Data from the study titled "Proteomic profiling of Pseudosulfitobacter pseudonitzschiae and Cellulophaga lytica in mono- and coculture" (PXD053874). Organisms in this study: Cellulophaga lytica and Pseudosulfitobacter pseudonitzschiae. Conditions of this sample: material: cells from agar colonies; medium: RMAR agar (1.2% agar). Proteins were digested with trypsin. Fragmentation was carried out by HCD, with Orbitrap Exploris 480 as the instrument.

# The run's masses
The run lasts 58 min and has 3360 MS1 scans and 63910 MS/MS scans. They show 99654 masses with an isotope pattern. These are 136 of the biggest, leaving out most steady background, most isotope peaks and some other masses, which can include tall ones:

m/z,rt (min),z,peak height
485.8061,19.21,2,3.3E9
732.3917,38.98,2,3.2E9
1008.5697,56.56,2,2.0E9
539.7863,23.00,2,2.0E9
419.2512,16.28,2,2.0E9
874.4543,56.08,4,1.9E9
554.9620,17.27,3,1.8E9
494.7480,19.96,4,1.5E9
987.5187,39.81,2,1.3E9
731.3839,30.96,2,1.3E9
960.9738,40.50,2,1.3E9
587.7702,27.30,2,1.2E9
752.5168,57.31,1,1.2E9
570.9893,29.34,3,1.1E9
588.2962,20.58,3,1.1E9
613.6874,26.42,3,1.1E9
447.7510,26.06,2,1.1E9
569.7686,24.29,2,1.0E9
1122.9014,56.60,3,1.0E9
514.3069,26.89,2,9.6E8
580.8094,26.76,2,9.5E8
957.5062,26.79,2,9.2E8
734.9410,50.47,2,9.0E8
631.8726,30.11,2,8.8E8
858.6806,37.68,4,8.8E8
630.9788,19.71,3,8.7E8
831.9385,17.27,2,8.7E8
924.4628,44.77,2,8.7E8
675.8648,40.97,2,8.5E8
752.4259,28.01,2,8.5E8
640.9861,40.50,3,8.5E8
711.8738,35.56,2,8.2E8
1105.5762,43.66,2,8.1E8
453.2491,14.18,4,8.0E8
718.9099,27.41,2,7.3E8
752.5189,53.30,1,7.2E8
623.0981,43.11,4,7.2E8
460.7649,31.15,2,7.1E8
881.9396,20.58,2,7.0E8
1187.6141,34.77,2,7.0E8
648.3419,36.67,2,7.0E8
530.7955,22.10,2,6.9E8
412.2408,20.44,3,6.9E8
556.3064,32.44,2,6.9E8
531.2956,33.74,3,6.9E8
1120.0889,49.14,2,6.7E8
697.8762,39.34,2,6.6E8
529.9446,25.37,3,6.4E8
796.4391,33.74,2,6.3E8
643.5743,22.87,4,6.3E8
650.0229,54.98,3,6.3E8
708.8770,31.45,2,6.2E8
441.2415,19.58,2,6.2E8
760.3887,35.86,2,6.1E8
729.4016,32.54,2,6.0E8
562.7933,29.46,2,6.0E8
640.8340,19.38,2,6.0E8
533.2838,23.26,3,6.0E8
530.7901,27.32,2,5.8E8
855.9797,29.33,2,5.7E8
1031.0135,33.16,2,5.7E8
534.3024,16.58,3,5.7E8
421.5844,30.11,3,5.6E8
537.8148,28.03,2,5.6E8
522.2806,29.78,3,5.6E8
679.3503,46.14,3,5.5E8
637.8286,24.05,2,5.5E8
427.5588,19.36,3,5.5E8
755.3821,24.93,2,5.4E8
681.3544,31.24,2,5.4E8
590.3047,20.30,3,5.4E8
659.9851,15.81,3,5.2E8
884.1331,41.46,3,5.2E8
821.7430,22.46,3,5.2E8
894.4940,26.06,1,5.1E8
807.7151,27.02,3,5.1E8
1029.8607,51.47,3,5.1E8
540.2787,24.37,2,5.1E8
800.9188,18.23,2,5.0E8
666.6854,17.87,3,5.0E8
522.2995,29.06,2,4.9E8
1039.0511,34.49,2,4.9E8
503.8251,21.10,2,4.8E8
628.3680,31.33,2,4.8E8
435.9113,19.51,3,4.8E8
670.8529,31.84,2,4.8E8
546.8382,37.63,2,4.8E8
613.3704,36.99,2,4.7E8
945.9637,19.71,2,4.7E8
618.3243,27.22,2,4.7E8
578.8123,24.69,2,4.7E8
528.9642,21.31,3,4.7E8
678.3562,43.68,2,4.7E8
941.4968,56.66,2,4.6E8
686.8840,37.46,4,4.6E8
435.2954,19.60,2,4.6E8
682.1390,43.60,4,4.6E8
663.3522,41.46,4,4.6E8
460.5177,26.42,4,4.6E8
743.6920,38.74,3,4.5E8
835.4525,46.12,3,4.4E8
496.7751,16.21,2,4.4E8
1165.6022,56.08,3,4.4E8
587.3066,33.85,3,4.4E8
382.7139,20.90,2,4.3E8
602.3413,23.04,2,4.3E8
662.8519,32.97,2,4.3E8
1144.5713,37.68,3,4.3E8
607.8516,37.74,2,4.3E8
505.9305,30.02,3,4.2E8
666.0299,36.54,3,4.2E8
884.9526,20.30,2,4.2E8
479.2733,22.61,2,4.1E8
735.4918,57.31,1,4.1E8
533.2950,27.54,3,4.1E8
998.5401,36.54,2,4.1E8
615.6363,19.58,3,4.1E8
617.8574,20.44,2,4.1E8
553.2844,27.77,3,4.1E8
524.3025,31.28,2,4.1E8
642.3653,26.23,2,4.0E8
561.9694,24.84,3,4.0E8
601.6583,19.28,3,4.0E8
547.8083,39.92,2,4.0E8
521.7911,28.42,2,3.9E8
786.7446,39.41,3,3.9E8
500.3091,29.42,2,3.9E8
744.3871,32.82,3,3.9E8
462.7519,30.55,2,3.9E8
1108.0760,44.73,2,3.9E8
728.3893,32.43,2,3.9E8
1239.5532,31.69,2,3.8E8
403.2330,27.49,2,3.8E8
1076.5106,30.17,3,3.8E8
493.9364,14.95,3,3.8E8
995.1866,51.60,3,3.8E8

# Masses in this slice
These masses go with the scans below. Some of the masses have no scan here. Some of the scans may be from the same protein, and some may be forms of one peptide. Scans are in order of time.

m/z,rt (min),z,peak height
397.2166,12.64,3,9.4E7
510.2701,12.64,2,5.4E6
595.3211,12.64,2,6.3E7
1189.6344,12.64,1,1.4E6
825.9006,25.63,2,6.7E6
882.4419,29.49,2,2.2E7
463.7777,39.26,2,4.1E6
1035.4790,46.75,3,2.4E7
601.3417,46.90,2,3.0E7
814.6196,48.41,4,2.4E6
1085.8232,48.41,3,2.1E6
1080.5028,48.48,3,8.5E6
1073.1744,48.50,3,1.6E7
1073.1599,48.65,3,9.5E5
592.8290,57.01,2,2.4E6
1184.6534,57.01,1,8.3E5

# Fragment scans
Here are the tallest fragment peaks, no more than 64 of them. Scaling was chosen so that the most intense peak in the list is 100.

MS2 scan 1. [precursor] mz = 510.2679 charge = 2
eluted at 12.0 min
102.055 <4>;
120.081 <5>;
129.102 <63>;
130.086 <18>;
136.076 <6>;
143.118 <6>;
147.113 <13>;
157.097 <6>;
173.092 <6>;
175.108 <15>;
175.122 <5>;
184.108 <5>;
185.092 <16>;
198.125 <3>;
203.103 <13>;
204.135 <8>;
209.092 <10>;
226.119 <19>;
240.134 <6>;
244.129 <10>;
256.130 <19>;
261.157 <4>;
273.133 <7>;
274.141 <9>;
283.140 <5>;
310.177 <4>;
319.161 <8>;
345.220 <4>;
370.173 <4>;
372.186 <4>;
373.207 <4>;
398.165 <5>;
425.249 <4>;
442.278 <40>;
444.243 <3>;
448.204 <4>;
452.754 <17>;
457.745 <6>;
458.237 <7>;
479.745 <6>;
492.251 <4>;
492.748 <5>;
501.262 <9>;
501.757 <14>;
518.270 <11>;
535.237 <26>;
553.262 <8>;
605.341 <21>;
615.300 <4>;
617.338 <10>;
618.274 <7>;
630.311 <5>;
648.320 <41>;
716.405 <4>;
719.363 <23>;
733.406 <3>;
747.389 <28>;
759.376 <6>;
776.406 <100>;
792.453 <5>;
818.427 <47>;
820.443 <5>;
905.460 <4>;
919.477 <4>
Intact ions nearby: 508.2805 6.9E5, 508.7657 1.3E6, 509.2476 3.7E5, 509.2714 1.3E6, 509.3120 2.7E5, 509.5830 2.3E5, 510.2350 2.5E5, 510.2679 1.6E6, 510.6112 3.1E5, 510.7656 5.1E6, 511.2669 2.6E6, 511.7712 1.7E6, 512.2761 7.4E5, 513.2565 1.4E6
Peak assignments: y4 442.278; y5 605.341; y7 776.406; y8 2+ 452.754; b2 244.129; y4-NH3 425.249; y7-NH3 759.376; y8-NH3 2+ 444.243; b2-H2O 226.119; b3-H2O 283.140; b4-NH3 398.165; p-H2O 2+ 501.262; p-NH3 2+ 501.757; imm(Y) 136.076
Sequences that fit:
* DKGNYPVAR (confidence 99%)

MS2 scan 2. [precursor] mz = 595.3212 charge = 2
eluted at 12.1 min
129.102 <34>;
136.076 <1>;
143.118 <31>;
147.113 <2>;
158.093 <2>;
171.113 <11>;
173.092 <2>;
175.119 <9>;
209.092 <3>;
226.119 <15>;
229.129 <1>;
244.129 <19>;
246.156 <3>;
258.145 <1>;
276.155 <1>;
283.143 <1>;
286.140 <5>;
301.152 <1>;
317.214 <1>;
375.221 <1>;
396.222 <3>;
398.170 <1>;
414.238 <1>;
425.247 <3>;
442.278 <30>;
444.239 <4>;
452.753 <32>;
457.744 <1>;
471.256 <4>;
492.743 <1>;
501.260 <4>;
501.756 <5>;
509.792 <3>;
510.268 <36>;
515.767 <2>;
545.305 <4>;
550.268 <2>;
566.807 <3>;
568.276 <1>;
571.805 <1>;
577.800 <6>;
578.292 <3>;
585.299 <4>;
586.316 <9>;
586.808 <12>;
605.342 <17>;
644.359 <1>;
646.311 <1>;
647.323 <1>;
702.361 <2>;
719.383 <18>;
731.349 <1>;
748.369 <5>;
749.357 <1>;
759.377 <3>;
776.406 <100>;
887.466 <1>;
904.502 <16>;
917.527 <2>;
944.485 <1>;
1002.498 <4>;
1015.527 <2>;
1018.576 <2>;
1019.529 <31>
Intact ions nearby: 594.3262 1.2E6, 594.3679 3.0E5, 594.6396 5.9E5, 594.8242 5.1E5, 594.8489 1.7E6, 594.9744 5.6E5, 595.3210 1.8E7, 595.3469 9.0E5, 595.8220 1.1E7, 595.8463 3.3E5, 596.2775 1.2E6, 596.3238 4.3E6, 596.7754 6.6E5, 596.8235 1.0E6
Compared with scan 1, the neutral mass is about 170.11 Da heavier. The two peak together, so the shorter may have broken off the longer in the ion source. The peaks in common include that scan's y4, y5, y7 and y8 2+. Shifted by that mass: scan 1's b2 to 414.238 (b4 here).
Peak assignments: y1 175.119; y2 246.156; y4 442.278; y5 605.342; y6 719.383; y7 776.406; y8 904.502; y8 2+ 452.753; y9 1019.529; y9 2+ 510.268; y10 2+ 566.807; b2 171.113; b3 286.140; b4 414.238; b5 471.256; b6 585.299; b7 748.369; b9 944.485; b10 1015.527; y1-NH3 158.093; y2-NH3 229.129; y4-NH3 425.247; y6-NH3 702.361; y7-NH3 759.377; y8-NH3 887.466; y8-NH3 2+ 444.239; y9-NH3 1002.498; y9-H2O 2+ 501.260; y9-NH3 2+ 501.756; b4-H2O 396.222; b6-NH3 568.276; a2 143.118; a3 258.145; p-H2O 2+ 586.316; p-NH3 2+ 586.808; DK internal 244.129; DKG internal 301.152; imm(Y) 136.076
Sequences that fit:
* GIDKGNYPVAR (confidence 99%)

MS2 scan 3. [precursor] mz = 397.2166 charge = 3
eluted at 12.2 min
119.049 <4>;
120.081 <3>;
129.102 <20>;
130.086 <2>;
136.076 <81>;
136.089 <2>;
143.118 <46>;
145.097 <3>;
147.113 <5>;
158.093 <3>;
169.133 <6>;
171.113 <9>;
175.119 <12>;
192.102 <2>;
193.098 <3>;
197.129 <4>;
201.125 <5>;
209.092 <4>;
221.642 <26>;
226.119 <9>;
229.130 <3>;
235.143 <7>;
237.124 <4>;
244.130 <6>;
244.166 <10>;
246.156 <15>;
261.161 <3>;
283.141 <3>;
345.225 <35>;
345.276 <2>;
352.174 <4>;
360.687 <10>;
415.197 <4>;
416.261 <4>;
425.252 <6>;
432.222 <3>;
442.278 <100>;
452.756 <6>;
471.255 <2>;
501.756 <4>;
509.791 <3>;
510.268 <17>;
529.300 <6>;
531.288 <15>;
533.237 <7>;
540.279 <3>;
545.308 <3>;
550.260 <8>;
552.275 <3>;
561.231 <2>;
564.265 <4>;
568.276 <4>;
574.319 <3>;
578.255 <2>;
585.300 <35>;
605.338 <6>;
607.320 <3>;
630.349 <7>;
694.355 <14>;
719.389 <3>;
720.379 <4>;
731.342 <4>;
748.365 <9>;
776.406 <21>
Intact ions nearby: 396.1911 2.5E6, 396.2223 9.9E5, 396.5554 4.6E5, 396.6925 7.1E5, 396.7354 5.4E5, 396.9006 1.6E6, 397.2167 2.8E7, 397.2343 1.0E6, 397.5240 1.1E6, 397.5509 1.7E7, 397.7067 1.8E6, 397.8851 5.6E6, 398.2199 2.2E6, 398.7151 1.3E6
Same neutral mass as scan 2, in a different charge state and at about the same time. The peaks in common include scan 2's y1, y2, y4, y5, y6, y7, y8 2+ and y9 2+.
Peak assignments: y1 175.119; y2 246.156; y3 345.225; y4 442.278; y4 2+ 221.642; y5 605.338; y6 719.389; y7 776.406; y8 2+ 452.756; y9 2+ 510.268; b2 171.113; b5 471.255; b6 585.300; b7 748.365; y1-NH3 158.093; y2-NH3 229.130; y4-NH3 425.252; y9-NH3 2+ 501.756; b6-NH3 568.276; b7-NH3 731.342; a2 143.118; PV-CO internal 169.133; PV internal 197.129; DK internal 244.130; DKGN internal 415.197; imm(Y) 136.076
Sequences that fit:
* GIDKGNYPVAR (confidence 99%)

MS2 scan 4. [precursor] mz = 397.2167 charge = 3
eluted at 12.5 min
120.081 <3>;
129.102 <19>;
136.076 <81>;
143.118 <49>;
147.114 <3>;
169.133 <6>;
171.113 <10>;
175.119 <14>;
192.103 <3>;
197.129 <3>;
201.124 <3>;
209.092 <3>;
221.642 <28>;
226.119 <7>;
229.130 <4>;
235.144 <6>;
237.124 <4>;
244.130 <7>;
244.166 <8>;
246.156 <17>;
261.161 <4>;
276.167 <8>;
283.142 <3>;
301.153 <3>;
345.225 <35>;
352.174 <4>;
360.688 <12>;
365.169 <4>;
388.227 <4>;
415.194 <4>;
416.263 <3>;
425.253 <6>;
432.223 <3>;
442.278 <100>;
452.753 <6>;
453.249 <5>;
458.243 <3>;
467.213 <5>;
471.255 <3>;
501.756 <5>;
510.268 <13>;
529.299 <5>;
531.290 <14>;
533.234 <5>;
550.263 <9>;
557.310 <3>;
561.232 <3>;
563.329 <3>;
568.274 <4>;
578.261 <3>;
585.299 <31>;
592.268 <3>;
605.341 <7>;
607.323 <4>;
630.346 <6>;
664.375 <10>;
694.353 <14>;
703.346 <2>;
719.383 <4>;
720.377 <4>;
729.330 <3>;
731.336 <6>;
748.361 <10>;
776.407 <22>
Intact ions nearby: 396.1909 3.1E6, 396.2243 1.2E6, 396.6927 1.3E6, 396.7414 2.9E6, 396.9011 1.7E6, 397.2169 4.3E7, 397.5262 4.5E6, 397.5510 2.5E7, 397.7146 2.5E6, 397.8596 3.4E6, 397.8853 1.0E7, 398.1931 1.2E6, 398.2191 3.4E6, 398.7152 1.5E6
The same precursor as scan 3 and at about the same time. Recurring here: scan 3's y3, y4, y4 2+, y5, y6, y7, y8 2+ and y9 2+.
Peak assignments: y1 175.119; y2 246.156; y3 345.225; y4 442.278; y4 2+ 221.642; y5 605.341; y6 719.383; y7 776.407; y8 2+ 452.753; y9 2+ 510.268; b2 171.113; b5 471.255; b6 585.299; b7 748.361; y2-NH3 229.130; y4-NH3 425.253; y9-NH3 2+ 501.756; b5-H2O 453.249; b6-NH3 568.274; b7-NH3 731.336; a2 143.118; PV-CO internal 169.133; PV internal 197.129; DK internal 244.130; DKG internal 301.153; DKGN internal 415.194; imm(Y) 136.076
Sequences that fit:
* GIDKGNYPVAR (confidence 99%)

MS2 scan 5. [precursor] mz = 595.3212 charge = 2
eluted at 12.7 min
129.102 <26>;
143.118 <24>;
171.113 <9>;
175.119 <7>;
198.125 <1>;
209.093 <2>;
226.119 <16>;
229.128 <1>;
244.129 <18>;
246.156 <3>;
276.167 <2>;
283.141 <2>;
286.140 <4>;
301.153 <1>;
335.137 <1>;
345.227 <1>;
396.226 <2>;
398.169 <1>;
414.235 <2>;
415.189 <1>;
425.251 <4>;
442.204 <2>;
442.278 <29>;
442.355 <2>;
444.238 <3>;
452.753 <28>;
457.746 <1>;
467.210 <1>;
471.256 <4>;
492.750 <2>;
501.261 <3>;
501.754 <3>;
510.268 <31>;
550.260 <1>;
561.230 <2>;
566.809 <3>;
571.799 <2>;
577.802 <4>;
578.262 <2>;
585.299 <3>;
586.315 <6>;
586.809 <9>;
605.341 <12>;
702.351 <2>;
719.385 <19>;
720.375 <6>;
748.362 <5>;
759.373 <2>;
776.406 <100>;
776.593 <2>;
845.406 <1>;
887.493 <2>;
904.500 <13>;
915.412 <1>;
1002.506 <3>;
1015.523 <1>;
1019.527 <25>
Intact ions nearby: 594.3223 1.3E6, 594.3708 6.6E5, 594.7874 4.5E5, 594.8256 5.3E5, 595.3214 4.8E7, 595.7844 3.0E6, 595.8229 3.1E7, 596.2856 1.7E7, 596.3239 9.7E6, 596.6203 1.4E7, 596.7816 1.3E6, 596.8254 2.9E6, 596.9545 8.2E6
The same precursor as scan 2. Recurring here: that scan's y5, y6, y7, y8, y8 2+, y9, y9 2+ and y10 2+.
Peak assignments: y1 175.119; y2 246.156; y3 345.227; y4 442.278; y5 605.341; y6 719.385; y7 776.406; y8 904.500; y8 2+ 452.753; y9 1019.527; y9 2+ 510.268; y10 2+ 566.809; b2 171.113; b3 286.140; b4 414.235; b5 471.256; b6 585.299; b7 748.362; b10 1015.523; y2-NH3 229.128; y4-NH3 425.251; y6-NH3 702.351; y7-NH3 759.373; y8-NH3 2+ 444.238; y9-NH3 1002.506; y9-H2O 2+ 501.261; y9-NH3 2+ 501.754; b4-H2O 396.226; a2 143.118; p-H2O 2+ 586.315; p-NH3 2+ 586.809; DK internal 244.129; DKG internal 301.153; GNY internal 335.137
Sequences that fit:
* GIDKGNYPVAR (confidence 99%)

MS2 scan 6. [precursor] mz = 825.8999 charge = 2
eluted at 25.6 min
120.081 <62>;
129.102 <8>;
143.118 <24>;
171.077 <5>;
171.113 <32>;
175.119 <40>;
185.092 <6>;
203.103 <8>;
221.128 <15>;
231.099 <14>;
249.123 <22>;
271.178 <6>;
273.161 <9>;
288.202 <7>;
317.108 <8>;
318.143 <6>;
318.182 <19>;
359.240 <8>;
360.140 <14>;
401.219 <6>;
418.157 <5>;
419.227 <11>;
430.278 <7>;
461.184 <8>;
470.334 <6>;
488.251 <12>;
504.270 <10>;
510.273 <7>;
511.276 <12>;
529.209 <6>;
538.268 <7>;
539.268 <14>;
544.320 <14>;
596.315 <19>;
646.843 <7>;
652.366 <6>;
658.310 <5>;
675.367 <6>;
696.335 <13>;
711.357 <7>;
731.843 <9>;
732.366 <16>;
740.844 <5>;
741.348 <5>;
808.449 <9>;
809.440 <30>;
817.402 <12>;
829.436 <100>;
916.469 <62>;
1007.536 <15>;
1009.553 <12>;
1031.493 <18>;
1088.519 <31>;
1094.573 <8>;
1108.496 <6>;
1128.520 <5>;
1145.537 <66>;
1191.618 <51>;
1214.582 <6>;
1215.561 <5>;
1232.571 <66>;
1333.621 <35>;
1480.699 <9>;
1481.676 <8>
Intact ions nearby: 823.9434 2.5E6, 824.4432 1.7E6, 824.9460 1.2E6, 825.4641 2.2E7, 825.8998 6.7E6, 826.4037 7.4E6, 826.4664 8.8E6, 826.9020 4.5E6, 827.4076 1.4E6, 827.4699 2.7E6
Peak assignments: y1 175.119; y2 288.202; y3 359.240; y4 430.278; y5 544.320; y6 675.367; y8 829.436; y9 916.469; y10 1031.493; y11 1088.519; y12 1145.537; y13 1232.571; y14 1333.621; y15 1480.699; y15 2+ 740.844; b2 171.113; b3 318.182; b4 419.227; y2-NH3 271.178; y12-NH3 1128.520; y14-H2O 2+ 658.310; y15-H2O 2+ 731.843; b4-H2O 401.219; b5-H2O 488.251; a2 143.118; SP internal 185.092; FT-CO internal 221.128; FT internal 249.123; SGGD internal 317.108; imm(F) 120.081; y15 2+ 13C 741.348
Sequences that fit:
* AVFTSGGDSPGMNAAIR (confidence 99%)

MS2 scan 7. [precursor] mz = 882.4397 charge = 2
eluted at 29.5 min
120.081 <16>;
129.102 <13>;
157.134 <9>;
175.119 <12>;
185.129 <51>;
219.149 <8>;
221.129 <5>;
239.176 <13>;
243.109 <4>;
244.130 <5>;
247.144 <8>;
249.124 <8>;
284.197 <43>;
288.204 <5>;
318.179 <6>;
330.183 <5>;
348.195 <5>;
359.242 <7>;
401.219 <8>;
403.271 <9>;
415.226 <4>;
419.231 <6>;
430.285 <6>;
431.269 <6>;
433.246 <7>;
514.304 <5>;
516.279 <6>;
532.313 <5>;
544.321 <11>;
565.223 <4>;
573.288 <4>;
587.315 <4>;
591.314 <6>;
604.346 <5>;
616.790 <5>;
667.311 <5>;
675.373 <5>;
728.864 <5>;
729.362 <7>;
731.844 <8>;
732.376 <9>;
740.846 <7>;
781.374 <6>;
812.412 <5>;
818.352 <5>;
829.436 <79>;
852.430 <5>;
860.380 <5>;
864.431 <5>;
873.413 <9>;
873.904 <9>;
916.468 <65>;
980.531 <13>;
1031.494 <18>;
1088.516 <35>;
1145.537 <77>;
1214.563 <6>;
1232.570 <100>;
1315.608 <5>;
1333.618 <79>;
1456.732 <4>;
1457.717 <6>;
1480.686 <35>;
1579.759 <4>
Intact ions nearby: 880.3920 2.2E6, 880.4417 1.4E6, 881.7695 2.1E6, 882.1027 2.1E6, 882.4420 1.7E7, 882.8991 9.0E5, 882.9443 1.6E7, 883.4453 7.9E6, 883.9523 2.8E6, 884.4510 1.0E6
Compared with scan 6, this peptide measures about 113.08 Da heavier. Recurring here: scan 6's y9, y10, y11, y12, y13, y14, y15 and y15 2+. Moved by the same mass: that scan's b2 to 284.197 (b3 here), b3 to 431.269 (b4 here), b4 to 532.313 (b5 here).
Peak assignments: y1 175.119; y2 288.204; y3 359.242; y5 544.321; y7 732.376; y8 829.436; y9 916.468; y10 1031.494; y11 1088.516; y12 1145.537; y13 1232.570; y13 2+ 616.790; y14 1333.618; y14 2+ 667.311; y15 1480.686; y15 2+ 740.846; y16 1579.759; b2 185.129; b3 284.197; b4 431.269; b5 532.313; y8-NH3 812.412; y13-H2O 1214.563; y14-H2O 1315.608; y15-H2O 2+ 731.844; y16-H2O 2+ 781.374; b5-H2O 514.304; a2 157.134; a4 403.271; VF-CO internal 219.149; FT-CO internal 221.129; VF internal 247.144; FT internal 249.124; AVF internal 318.179; VFT-H2O internal 330.183; VFT internal 348.195; AVFT internal 419.231; imm(F) 120.081
Sequences that fit:
* IAVFTSGGDSPGMNAAIR (confidence 99%)

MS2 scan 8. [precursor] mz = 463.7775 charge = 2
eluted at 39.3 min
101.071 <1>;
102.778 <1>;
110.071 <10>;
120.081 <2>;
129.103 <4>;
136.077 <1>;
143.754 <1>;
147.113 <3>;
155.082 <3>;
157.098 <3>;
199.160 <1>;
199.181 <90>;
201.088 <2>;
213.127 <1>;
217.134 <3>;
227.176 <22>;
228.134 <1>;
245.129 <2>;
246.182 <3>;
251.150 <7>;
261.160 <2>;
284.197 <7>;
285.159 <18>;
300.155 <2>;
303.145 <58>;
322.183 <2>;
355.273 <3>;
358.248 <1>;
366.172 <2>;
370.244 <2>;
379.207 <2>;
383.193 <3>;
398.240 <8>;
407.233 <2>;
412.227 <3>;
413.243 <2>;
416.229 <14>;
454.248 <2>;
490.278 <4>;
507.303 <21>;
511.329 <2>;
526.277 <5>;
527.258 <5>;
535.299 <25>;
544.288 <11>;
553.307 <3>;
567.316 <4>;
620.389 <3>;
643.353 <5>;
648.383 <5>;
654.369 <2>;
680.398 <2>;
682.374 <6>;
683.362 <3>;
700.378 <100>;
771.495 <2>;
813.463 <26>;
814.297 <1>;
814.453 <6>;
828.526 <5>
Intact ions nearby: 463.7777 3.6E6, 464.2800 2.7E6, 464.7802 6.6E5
Peak assignments: y2 303.145; y3 416.229; y4 544.288; y5 643.353; y5 2+ 322.183; y6 700.378; y7 813.463; y7 2+ 407.233; b2 227.176; b3 284.197; b5 511.329; y4-H2O 526.277; y4-NH3 527.258; a2 199.181; GV-CO internal 129.103; GV internal 157.098; VQ internal 228.134; LH internal 251.150; QLH internal 379.207; LGVQ internal 398.240; imm(Q) 101.071; imm(H) 110.071; imm(F) 120.081
Sequences that fit:
* LLGVQLHF (confidence 99%)

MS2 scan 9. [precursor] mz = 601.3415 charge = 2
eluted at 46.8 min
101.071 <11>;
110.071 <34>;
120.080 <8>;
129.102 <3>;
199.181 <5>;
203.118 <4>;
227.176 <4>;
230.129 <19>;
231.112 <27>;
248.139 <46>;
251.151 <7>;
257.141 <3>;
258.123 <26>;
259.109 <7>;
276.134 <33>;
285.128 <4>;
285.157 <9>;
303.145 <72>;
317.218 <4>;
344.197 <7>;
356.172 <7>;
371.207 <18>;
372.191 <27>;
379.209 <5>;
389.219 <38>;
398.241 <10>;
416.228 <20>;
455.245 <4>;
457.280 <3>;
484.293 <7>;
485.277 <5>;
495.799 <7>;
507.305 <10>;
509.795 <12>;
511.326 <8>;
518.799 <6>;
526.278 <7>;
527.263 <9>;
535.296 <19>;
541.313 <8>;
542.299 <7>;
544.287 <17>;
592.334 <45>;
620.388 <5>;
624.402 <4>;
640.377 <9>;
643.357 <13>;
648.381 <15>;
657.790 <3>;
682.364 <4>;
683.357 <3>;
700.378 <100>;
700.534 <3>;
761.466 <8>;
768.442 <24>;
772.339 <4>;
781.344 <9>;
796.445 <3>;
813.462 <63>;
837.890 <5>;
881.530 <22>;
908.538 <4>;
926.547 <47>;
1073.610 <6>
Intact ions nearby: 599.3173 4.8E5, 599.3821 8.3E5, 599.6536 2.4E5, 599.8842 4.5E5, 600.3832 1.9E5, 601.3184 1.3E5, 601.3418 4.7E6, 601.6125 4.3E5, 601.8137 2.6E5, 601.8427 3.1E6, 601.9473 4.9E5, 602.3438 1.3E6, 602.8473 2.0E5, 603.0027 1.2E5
Relative to scan 8, the neutral mass is about 275.13 Da heavier. The peaks in common include that scan's y2, y3, y4, y5, y6 and y7.
Peak assignments: y2 303.145; y3 416.228; y4 544.287; y5 643.357; y6 700.378; y7 813.462; y8 926.547; y9 1073.610; b2 276.134; b3 389.219; b9 2+ 518.799; y4-H2O 526.278; y4-NH3 527.263; y6-NH3 683.357; b2-H2O 258.123; b2-NH3 259.109; b3-H2O 371.207; b3-NH3 372.191; b4-H2O 484.293; b4-NH3 485.277; b5-H2O 541.313; b5-NH3 542.299; b6-H2O 640.377; b7-H2O 768.442; b8-H2O 881.530; b9-H2O 2+ 509.795; a1 101.071; a2 248.139; p-H2O 2+ 592.334; LL-CO internal 199.181; LL internal 227.176; LH internal 251.151; GVQ internal 285.157; QLH internal 379.209; LGVQ internal 398.241; imm(H) 110.071; imm(F) 120.080
Sequences that fit:
* QFLLGVQLHF (confidence 99%)

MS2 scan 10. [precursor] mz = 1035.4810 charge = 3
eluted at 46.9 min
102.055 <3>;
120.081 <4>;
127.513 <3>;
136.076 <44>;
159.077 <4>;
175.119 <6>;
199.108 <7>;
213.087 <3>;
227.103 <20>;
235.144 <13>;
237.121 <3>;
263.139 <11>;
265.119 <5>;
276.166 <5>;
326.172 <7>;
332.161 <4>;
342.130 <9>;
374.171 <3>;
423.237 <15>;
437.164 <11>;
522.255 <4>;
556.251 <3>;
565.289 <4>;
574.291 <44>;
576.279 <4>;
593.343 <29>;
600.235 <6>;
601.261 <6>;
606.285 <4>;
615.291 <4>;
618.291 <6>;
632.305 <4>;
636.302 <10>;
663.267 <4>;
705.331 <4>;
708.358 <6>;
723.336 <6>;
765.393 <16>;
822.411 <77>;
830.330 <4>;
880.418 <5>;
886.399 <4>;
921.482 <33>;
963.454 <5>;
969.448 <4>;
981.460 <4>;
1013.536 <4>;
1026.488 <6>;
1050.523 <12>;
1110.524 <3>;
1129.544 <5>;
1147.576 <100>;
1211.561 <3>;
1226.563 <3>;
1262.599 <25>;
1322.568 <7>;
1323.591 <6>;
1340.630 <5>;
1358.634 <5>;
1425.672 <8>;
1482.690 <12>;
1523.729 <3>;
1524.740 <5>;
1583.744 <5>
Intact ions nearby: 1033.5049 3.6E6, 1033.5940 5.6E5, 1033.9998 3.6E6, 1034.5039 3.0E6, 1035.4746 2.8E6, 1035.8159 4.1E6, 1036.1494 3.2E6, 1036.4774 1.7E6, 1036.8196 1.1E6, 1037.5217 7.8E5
Peak assignments: y1 175.119; y2 276.166; y3 423.237; y5 593.343; y6 708.358; y7 765.393; y8 822.411; y9 921.482; y10 1050.523; y11 1147.576; y11 2+ 574.291; y12 1262.599; y13 1425.672; y14 1482.690; y15 1583.744; b2 263.139; b5 522.255; b6 636.302; b8 880.418; b9 981.460; b12 1358.634; y11-H2O 1129.544; y11-H2O 2+ 565.289; y22-NH3 2+ 1226.563; b3-H2O 332.161; b6-H2O 618.291; b9-H2O 963.454; b10-H2O 1110.524; b11-H2O 1211.561; b12-H2O 1340.630; a2 235.144; SA internal 159.077; PE-CO internal 199.108; DP internal 213.087; PE internal 227.103; YT-CO internal 237.121; YT internal 265.119; PEV internal 326.172; DPE internal 342.130; TGYD internal 437.164; PFTFTE internal 723.336; imm(E) 102.055; imm(F) 120.081; imm(Y) 136.076
Sequences that fit:
* YVSATNPFTFTEYTGYDPEVGGDGIFTR (confidence 99%)

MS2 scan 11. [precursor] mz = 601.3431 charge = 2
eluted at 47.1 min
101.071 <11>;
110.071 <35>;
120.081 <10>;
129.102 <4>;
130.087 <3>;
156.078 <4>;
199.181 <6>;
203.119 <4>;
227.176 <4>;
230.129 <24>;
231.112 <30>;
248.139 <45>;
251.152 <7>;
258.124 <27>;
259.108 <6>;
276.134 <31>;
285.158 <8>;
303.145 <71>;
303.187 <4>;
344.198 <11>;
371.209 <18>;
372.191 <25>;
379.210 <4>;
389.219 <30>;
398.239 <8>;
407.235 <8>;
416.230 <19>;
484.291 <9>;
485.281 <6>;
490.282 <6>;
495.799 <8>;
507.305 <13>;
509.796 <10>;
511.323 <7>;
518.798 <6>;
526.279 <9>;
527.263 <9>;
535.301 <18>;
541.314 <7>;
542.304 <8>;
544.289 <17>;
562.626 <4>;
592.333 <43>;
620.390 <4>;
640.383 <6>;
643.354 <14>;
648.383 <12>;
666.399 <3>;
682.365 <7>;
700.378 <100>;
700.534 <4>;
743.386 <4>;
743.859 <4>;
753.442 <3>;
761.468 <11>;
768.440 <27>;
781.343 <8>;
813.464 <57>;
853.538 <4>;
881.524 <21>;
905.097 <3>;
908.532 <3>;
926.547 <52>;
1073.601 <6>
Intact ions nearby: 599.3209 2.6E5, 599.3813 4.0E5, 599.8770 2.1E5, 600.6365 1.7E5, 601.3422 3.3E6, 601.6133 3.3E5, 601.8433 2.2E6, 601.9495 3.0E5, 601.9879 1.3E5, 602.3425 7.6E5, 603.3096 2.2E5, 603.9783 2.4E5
The same precursor as scan 9 and at about the same time. Recurring here: that scan's b9 2+, y2, y3, y4, y5, y6, y7 and y8.
Peak assignments: y2 303.145; y3 416.230; y4 544.289; y5 643.354; y6 700.378; y7 813.464; y7 2+ 407.235; y8 926.547; b2 276.134; b3 389.219; b9 2+ 518.798; y4-H2O 526.279; y4-NH3 527.263; b2-H2O 258.124; b2-NH3 259.108; b3-H2O 371.209; b3-NH3 372.191; b4-H2O 484.291; b4-NH3 485.281; b5-H2O 541.314; b6-H2O 640.383; b7-H2O 768.440; b8-H2O 881.524; b9-H2O 2+ 509.796; a1 101.071; a2 248.139; p-H2O 2+ 592.333; LL-CO internal 199.181; LL internal 227.176; LH internal 251.152; GVQ internal 285.158; QLH internal 379.210; LGVQ internal 398.239; imm(H) 110.071; imm(F) 120.081
Sequences that fit:
* QFLLGVQLHF (confidence 99%)

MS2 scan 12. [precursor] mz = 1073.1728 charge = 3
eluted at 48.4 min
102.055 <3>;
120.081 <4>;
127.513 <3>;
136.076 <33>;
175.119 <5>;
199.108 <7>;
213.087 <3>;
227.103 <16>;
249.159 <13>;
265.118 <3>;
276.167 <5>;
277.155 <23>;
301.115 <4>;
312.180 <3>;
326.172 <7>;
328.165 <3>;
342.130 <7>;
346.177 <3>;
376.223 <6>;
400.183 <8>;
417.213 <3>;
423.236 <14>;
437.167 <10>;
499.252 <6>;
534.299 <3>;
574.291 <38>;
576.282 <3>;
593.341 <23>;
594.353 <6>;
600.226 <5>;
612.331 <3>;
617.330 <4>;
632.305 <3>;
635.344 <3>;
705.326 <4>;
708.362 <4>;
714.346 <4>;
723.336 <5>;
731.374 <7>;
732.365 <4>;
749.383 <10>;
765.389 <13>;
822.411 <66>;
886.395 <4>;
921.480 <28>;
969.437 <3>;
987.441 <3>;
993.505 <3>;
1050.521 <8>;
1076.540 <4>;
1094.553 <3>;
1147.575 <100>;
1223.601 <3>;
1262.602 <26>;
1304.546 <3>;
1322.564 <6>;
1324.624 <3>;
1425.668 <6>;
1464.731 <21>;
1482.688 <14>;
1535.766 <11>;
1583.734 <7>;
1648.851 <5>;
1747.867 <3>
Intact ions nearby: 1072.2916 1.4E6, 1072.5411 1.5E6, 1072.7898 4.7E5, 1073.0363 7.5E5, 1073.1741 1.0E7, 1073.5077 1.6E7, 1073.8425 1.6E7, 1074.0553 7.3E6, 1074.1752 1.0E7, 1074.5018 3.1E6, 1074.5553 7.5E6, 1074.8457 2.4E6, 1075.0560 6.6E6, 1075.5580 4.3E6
Against scan 10, this peptide measures about 113.08 Da heavier. The peaks in common include scan 10's y9, y10, y11, y11 2+, y12, y13, y14 and y15. Shifted by that mass: that scan's b2 to 376.223 (b3 here), b5 to 635.344 (b6 here), b6 to 749.383 (b7 here), b8 to 993.505 (b9 here), b9 to 1094.553 (b10 here).
Peak assignments: y1 175.119; y2 276.167; y3 423.236; y5 593.341; y6 708.362; y7 765.389; y8 822.411; y9 921.480; y10 1050.521; y11 1147.575; y11 2+ 574.291; y12 1262.602; y13 1425.668; y14 1482.688; y15 1583.734; b2 277.155; b3 376.223; b6 635.344; b7 749.383; b9 993.505; b10 1094.553; y6-NH3 2+ 346.177; b6-H2O 617.330; b7-H2O 731.374; b10-H2O 1076.540; b11-H2O 1223.601; a2 249.159; PE-CO internal 199.108; DP internal 213.087; PE internal 227.103; YT internal 265.118; PEV internal 326.172; DPE internal 342.130; TGYD internal 437.167; PFTFTE internal 723.336; imm(E) 102.055; imm(F) 120.081; imm(Y) 136.076
Sequences that fit:
* IYVSATNPFTFTEYTGYDPEVGGDGIFTR (confidence 99%)
Looks chimeric with: NGEVVIAPIMYVALSYDHR, 2+, precursor 1074.05. Ions: b3 301.115; y2 312.180; b4 400.183; b5 499.252; b6 612.331; y12 1464.731; y13 1535.766; y14 1648.851

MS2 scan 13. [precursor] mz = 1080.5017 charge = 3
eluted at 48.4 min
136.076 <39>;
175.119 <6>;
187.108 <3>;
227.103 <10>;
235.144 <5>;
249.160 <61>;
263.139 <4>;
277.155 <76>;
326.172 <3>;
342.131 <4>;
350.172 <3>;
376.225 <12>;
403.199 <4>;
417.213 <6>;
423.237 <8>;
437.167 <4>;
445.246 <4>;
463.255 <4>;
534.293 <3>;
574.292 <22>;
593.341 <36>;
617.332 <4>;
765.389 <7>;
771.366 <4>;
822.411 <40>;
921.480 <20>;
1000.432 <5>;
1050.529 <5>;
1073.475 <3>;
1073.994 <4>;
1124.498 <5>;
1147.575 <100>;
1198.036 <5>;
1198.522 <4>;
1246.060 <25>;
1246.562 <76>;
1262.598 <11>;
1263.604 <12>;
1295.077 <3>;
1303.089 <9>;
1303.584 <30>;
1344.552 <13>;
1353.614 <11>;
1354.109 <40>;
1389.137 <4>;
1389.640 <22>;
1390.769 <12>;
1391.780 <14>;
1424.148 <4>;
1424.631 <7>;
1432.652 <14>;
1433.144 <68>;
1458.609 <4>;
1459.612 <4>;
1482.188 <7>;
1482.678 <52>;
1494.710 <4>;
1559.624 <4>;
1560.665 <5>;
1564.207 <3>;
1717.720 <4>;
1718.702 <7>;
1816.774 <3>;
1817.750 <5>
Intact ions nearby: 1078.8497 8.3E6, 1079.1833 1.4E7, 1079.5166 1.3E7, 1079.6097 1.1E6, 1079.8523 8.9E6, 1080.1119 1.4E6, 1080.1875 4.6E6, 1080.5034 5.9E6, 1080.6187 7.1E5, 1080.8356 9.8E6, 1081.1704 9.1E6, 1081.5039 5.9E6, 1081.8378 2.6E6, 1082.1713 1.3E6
Against scan 12, the neutral mass is about 21.99 Da heavier. Recurring here: scan 12's y7, y8, y9, y10, y11, y11 2+, y12 and y14.
Peak assignments: y1 175.119; y3 423.237; y5 593.341; y7 765.389; y8 822.411; y9 921.480; y10 1050.529; y11 1147.575; y11 2+ 574.292; y12 1262.598; y14 1482.678; y19 2+ 1073.475; y22 2+ 1246.060; y23 2+ 1303.089; y24 2+ 1353.614; y25 2+ 1389.137; y26 2+ 1432.652; b2 277.155; b3 376.225; b4 463.255; b5 534.293; y8-NH3 2+ 403.199; b4-H2O 445.246; b6-H2O 617.332; a2 249.160; VS internal 187.108; PE internal 227.103; YV-CO internal 235.144; YV internal 263.139; PEV internal 326.172; DPE internal 342.131; YVS internal 350.172; TGYD internal 437.167; imm(Y) 136.076; y12 13C 1263.604
Sequences that fit:
* IYVSATNPFTFTEYTGYDPEVGGDGIFTR + a sodium ion in place of a proton (+21.982 Da) (site open) (confidence 90%)

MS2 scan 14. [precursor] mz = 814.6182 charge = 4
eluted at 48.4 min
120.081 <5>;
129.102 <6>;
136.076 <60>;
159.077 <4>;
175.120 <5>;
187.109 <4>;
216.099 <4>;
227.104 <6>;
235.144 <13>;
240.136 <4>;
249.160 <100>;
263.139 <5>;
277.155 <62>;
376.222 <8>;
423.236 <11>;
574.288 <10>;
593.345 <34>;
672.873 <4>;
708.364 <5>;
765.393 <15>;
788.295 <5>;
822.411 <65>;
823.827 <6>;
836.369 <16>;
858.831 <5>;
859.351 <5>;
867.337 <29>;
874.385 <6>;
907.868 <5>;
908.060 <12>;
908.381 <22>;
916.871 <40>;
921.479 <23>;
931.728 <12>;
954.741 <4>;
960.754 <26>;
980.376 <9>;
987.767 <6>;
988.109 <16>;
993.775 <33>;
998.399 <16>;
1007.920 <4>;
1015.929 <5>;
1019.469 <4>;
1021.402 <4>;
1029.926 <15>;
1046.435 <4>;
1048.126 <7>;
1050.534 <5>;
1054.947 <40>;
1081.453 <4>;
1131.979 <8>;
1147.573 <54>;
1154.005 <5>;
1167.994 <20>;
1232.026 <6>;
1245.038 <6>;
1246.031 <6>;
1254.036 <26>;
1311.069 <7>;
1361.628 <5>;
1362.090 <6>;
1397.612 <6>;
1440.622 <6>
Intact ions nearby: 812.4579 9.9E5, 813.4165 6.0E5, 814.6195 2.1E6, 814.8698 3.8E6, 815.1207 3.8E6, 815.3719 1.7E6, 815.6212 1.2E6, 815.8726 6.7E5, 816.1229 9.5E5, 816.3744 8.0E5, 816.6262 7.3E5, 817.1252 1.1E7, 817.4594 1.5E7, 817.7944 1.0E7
Against scan 12, the neutral mass is about 37.95 Da heavier. Recurring here: that scan's y5, y6, y7, y8, y9, y10, y11 and y11 2+.
Peak assignments: y1 175.120; y3 423.236; y5 593.345; y6 708.364; y7 765.393; y8 822.411; y9 921.479; y10 1050.534; y11 1147.573; y11 2+ 574.288; y18 2+ 1007.920; y19 2+ 1081.453; y20 2+ 1131.979; y22 2+ 1254.036; y23 2+ 1311.069; y26 2+ 1440.622; b2 277.155; b3 376.222; y22-H2O 2+ 1245.038; a2 249.160; SA internal 159.077; VS internal 187.109; TN internal 216.099; PE internal 227.104; YV-CO internal 235.144; YV internal 263.139; imm(F) 120.081; imm(Y) 136.076
Sequences that fit:
* IYVSATNPFTFTEYTGYDPEVGGDGIFTR and a calcium ion in place of two protons (+37.947 Da), position not fixed by the fragments (confidence 90%)

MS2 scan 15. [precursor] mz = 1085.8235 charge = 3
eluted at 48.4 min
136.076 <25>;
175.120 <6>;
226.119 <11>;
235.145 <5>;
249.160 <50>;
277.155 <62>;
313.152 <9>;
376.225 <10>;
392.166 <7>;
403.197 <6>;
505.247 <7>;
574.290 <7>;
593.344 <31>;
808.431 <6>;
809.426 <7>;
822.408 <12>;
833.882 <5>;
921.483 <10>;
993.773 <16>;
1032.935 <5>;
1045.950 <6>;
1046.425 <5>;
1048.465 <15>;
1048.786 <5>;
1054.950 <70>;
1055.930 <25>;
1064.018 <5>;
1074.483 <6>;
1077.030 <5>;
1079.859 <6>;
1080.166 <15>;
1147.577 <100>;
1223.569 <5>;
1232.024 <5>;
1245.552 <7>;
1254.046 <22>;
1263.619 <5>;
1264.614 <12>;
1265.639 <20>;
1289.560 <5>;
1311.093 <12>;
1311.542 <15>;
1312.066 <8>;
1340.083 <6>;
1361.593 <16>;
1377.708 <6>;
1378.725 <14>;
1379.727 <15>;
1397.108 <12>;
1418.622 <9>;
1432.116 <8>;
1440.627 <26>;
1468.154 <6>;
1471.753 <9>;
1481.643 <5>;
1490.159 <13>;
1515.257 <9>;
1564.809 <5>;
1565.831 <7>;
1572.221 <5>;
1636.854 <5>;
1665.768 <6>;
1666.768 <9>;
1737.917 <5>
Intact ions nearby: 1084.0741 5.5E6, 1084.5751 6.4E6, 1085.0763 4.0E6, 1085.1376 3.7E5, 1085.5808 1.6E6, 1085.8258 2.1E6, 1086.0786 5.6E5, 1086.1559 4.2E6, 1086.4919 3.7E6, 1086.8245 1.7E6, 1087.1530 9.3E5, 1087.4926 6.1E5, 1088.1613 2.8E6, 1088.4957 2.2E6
Peak assignments: y1 175.120; y5 593.344; y8 822.408; y9 921.483; y11 1147.577; y11 2+ 574.290; y22 2+ 1254.046; y24 2+ 1361.593; y25 2+ 1397.108; y26 2+ 1440.627; y27 2+ 1490.159; y27 3+ 993.773; b2 277.155; b3 376.225; y8-NH3 2+ 403.197; y26-NH3 2+ 1432.116; y27-NH3 2+ 1481.643; a2 249.160; TNP internal 313.152; imm(Y) 136.076
Sequences that fit:
* IYVSATNPFTFTEYTGYDPEVGGDGIFTR, carrying a calcium ion in place of two protons (+37.947 Da) at an undetermined site (confidence 40%)

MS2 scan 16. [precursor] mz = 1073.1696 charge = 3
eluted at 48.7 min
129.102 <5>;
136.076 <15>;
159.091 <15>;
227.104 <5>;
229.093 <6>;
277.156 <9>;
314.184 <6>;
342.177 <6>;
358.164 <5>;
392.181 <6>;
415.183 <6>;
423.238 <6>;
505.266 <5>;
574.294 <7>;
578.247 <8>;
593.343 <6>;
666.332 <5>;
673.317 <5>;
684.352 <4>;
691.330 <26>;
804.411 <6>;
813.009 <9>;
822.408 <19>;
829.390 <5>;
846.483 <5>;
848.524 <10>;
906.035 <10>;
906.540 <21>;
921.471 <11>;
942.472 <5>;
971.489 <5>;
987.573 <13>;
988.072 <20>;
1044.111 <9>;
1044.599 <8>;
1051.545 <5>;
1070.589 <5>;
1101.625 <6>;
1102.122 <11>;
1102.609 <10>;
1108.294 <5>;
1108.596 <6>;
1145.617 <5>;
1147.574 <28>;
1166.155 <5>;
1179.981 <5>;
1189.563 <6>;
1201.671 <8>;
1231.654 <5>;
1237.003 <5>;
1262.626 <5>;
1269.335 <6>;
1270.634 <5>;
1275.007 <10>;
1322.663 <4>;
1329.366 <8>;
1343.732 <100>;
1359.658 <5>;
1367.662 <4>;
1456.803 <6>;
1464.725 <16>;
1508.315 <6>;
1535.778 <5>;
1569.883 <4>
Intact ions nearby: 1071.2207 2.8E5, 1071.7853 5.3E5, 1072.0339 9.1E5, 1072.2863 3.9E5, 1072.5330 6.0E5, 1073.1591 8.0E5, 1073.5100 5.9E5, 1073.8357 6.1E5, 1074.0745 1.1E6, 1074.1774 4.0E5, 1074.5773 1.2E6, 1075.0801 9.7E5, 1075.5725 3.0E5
The same precursor as scan 12 and at about the same time. The peaks in common include scan 12's b2, y3, y5, y8, y9, y11, y11 2+ and y12.
Peak assignments: y3 423.238; y5 593.343; y8 822.408; y9 921.471; y11 1147.574; y11 2+ 574.294; y12 1262.626; b2 277.156; y6-NH3 691.330; y8-H2O 804.411; imm(Y) 136.076
Sequences that fit:
* IYVSATNPFTFTEYTGYDPEVGGDGIFTR (confidence 90%)

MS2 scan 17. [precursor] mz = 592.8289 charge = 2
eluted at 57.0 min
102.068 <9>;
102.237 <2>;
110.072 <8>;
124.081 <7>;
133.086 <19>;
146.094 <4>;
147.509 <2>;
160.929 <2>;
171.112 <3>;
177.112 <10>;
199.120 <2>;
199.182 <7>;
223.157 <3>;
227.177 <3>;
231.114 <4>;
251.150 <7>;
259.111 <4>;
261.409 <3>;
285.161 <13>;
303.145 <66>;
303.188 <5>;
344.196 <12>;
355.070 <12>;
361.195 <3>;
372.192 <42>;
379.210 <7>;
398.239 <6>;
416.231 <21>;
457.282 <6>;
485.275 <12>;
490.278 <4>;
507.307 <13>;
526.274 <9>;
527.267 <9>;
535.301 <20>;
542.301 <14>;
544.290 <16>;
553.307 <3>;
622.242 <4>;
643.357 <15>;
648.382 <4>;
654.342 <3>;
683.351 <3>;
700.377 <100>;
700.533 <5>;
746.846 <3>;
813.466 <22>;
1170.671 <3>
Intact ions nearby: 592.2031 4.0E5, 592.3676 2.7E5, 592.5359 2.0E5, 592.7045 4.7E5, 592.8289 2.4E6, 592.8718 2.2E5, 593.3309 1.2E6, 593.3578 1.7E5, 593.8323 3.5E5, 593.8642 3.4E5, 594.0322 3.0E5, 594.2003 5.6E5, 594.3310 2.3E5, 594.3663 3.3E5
Compared with scan 9, this peptide measures about 17.03 Da lighter. The peaks in common include that scan's y2, y3, y4, y5, y6 and y7. Shifted by that mass: scan 9's b2 to 259.111, b3 to 372.192.
Peak assignments: y2 303.145; y3 416.231; y4 544.290; y5 643.357; y6 700.377; y7 813.466; b2 259.111; b3 372.192; b4 485.275; b5 542.301; y4-NH3 527.267; y6-NH3 683.351; a2 231.114; a3 344.196; a4 457.282; LG internal 171.112; LL-CO internal 199.182; LH-CO internal 223.157; LL internal 227.177; LH internal 251.150; QLH internal 379.210; LGVQ internal 398.239; imm(H) 110.072
Sequences that fit:
* [-17.0265]-QFLLGVQLHF (confidence 99%)

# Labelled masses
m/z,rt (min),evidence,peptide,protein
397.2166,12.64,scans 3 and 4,GIDKGNYPVAR,TonB-dependent receptor plug (F0RI27)
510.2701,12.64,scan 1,DKGNYPVAR,TonB-dependent receptor plug (F0RI27)
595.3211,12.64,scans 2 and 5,GIDKGNYPVAR,TonB-dependent receptor plug (F0RI27)
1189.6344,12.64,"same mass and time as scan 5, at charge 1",GIDKGNYPVAR,TonB-dependent receptor plug (F0RI27)
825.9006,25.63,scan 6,AVFTSGGDSPGMNAAIR,pfkA
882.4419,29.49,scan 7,IAVFTSGGDSPGMNAAIR,pfkA
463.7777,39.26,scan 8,LLGVQLHF,TonB-dependent receptor plug (F0RI27)
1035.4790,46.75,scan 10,YVSATNPFTFTEYTGYDPEVGGDGIFTR,TonB-dependent receptor plug (F0RI27)
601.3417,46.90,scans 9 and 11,QFLLGVQLHF,TonB-dependent receptor plug (F0RI27)
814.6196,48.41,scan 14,"IYVSATNPFTFTEYTGYDPEVGGDGIFTR plus a calcium ion in place of two protons (+37.947 Da), site not determined",TonB-dependent receptor plug (F0RI27)
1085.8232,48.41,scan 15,"IYVSATNPFTFTEYTGYDPEVGGDGIFTR plus a calcium ion in place of two protons (+37.947 Da), site not determined (only a guess)","TonB-dependent receptor plug (F0RI27), if the peptide is right"
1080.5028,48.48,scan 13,"IYVSATNPFTFTEYTGYDPEVGGDGIFTR and a sodium ion in place of a proton (+21.982 Da), position not fixed by the fragments",TonB-dependent receptor plug (F0RI27)
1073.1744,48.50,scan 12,IYVSATNPFTFTEYTGYDPEVGGDGIFTR,TonB-dependent receptor plug (F0RI27)
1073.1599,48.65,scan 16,IYVSATNPFTFTEYTGYDPEVGGDGIFTR,TonB-dependent receptor plug (F0RI27)
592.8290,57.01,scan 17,[-17.0265]-QFLLGVQLHF,TonB-dependent receptor plug (F0RI27)
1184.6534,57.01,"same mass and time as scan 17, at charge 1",[-17.0265]-QFLLGVQLHF,TonB-dependent receptor plug (F0RI27)

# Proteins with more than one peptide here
- Scans 1, 2, 3, 4, 5, 8, 9, 10, 11, 12, 13, 14, 16 and 17: 6 peptides of TonB-dependent receptor plug (Celly_2491, F0RI27). These scans cover residues 978-1027 of its 1027 residues. Scan 15 may belong here too.
- Scans 6 and 7: 2 peptides of ATP-dependent 6-phosphofructokinase (pfkA, F0RIS0). These scans cover residues 8-25 of its 328 residues.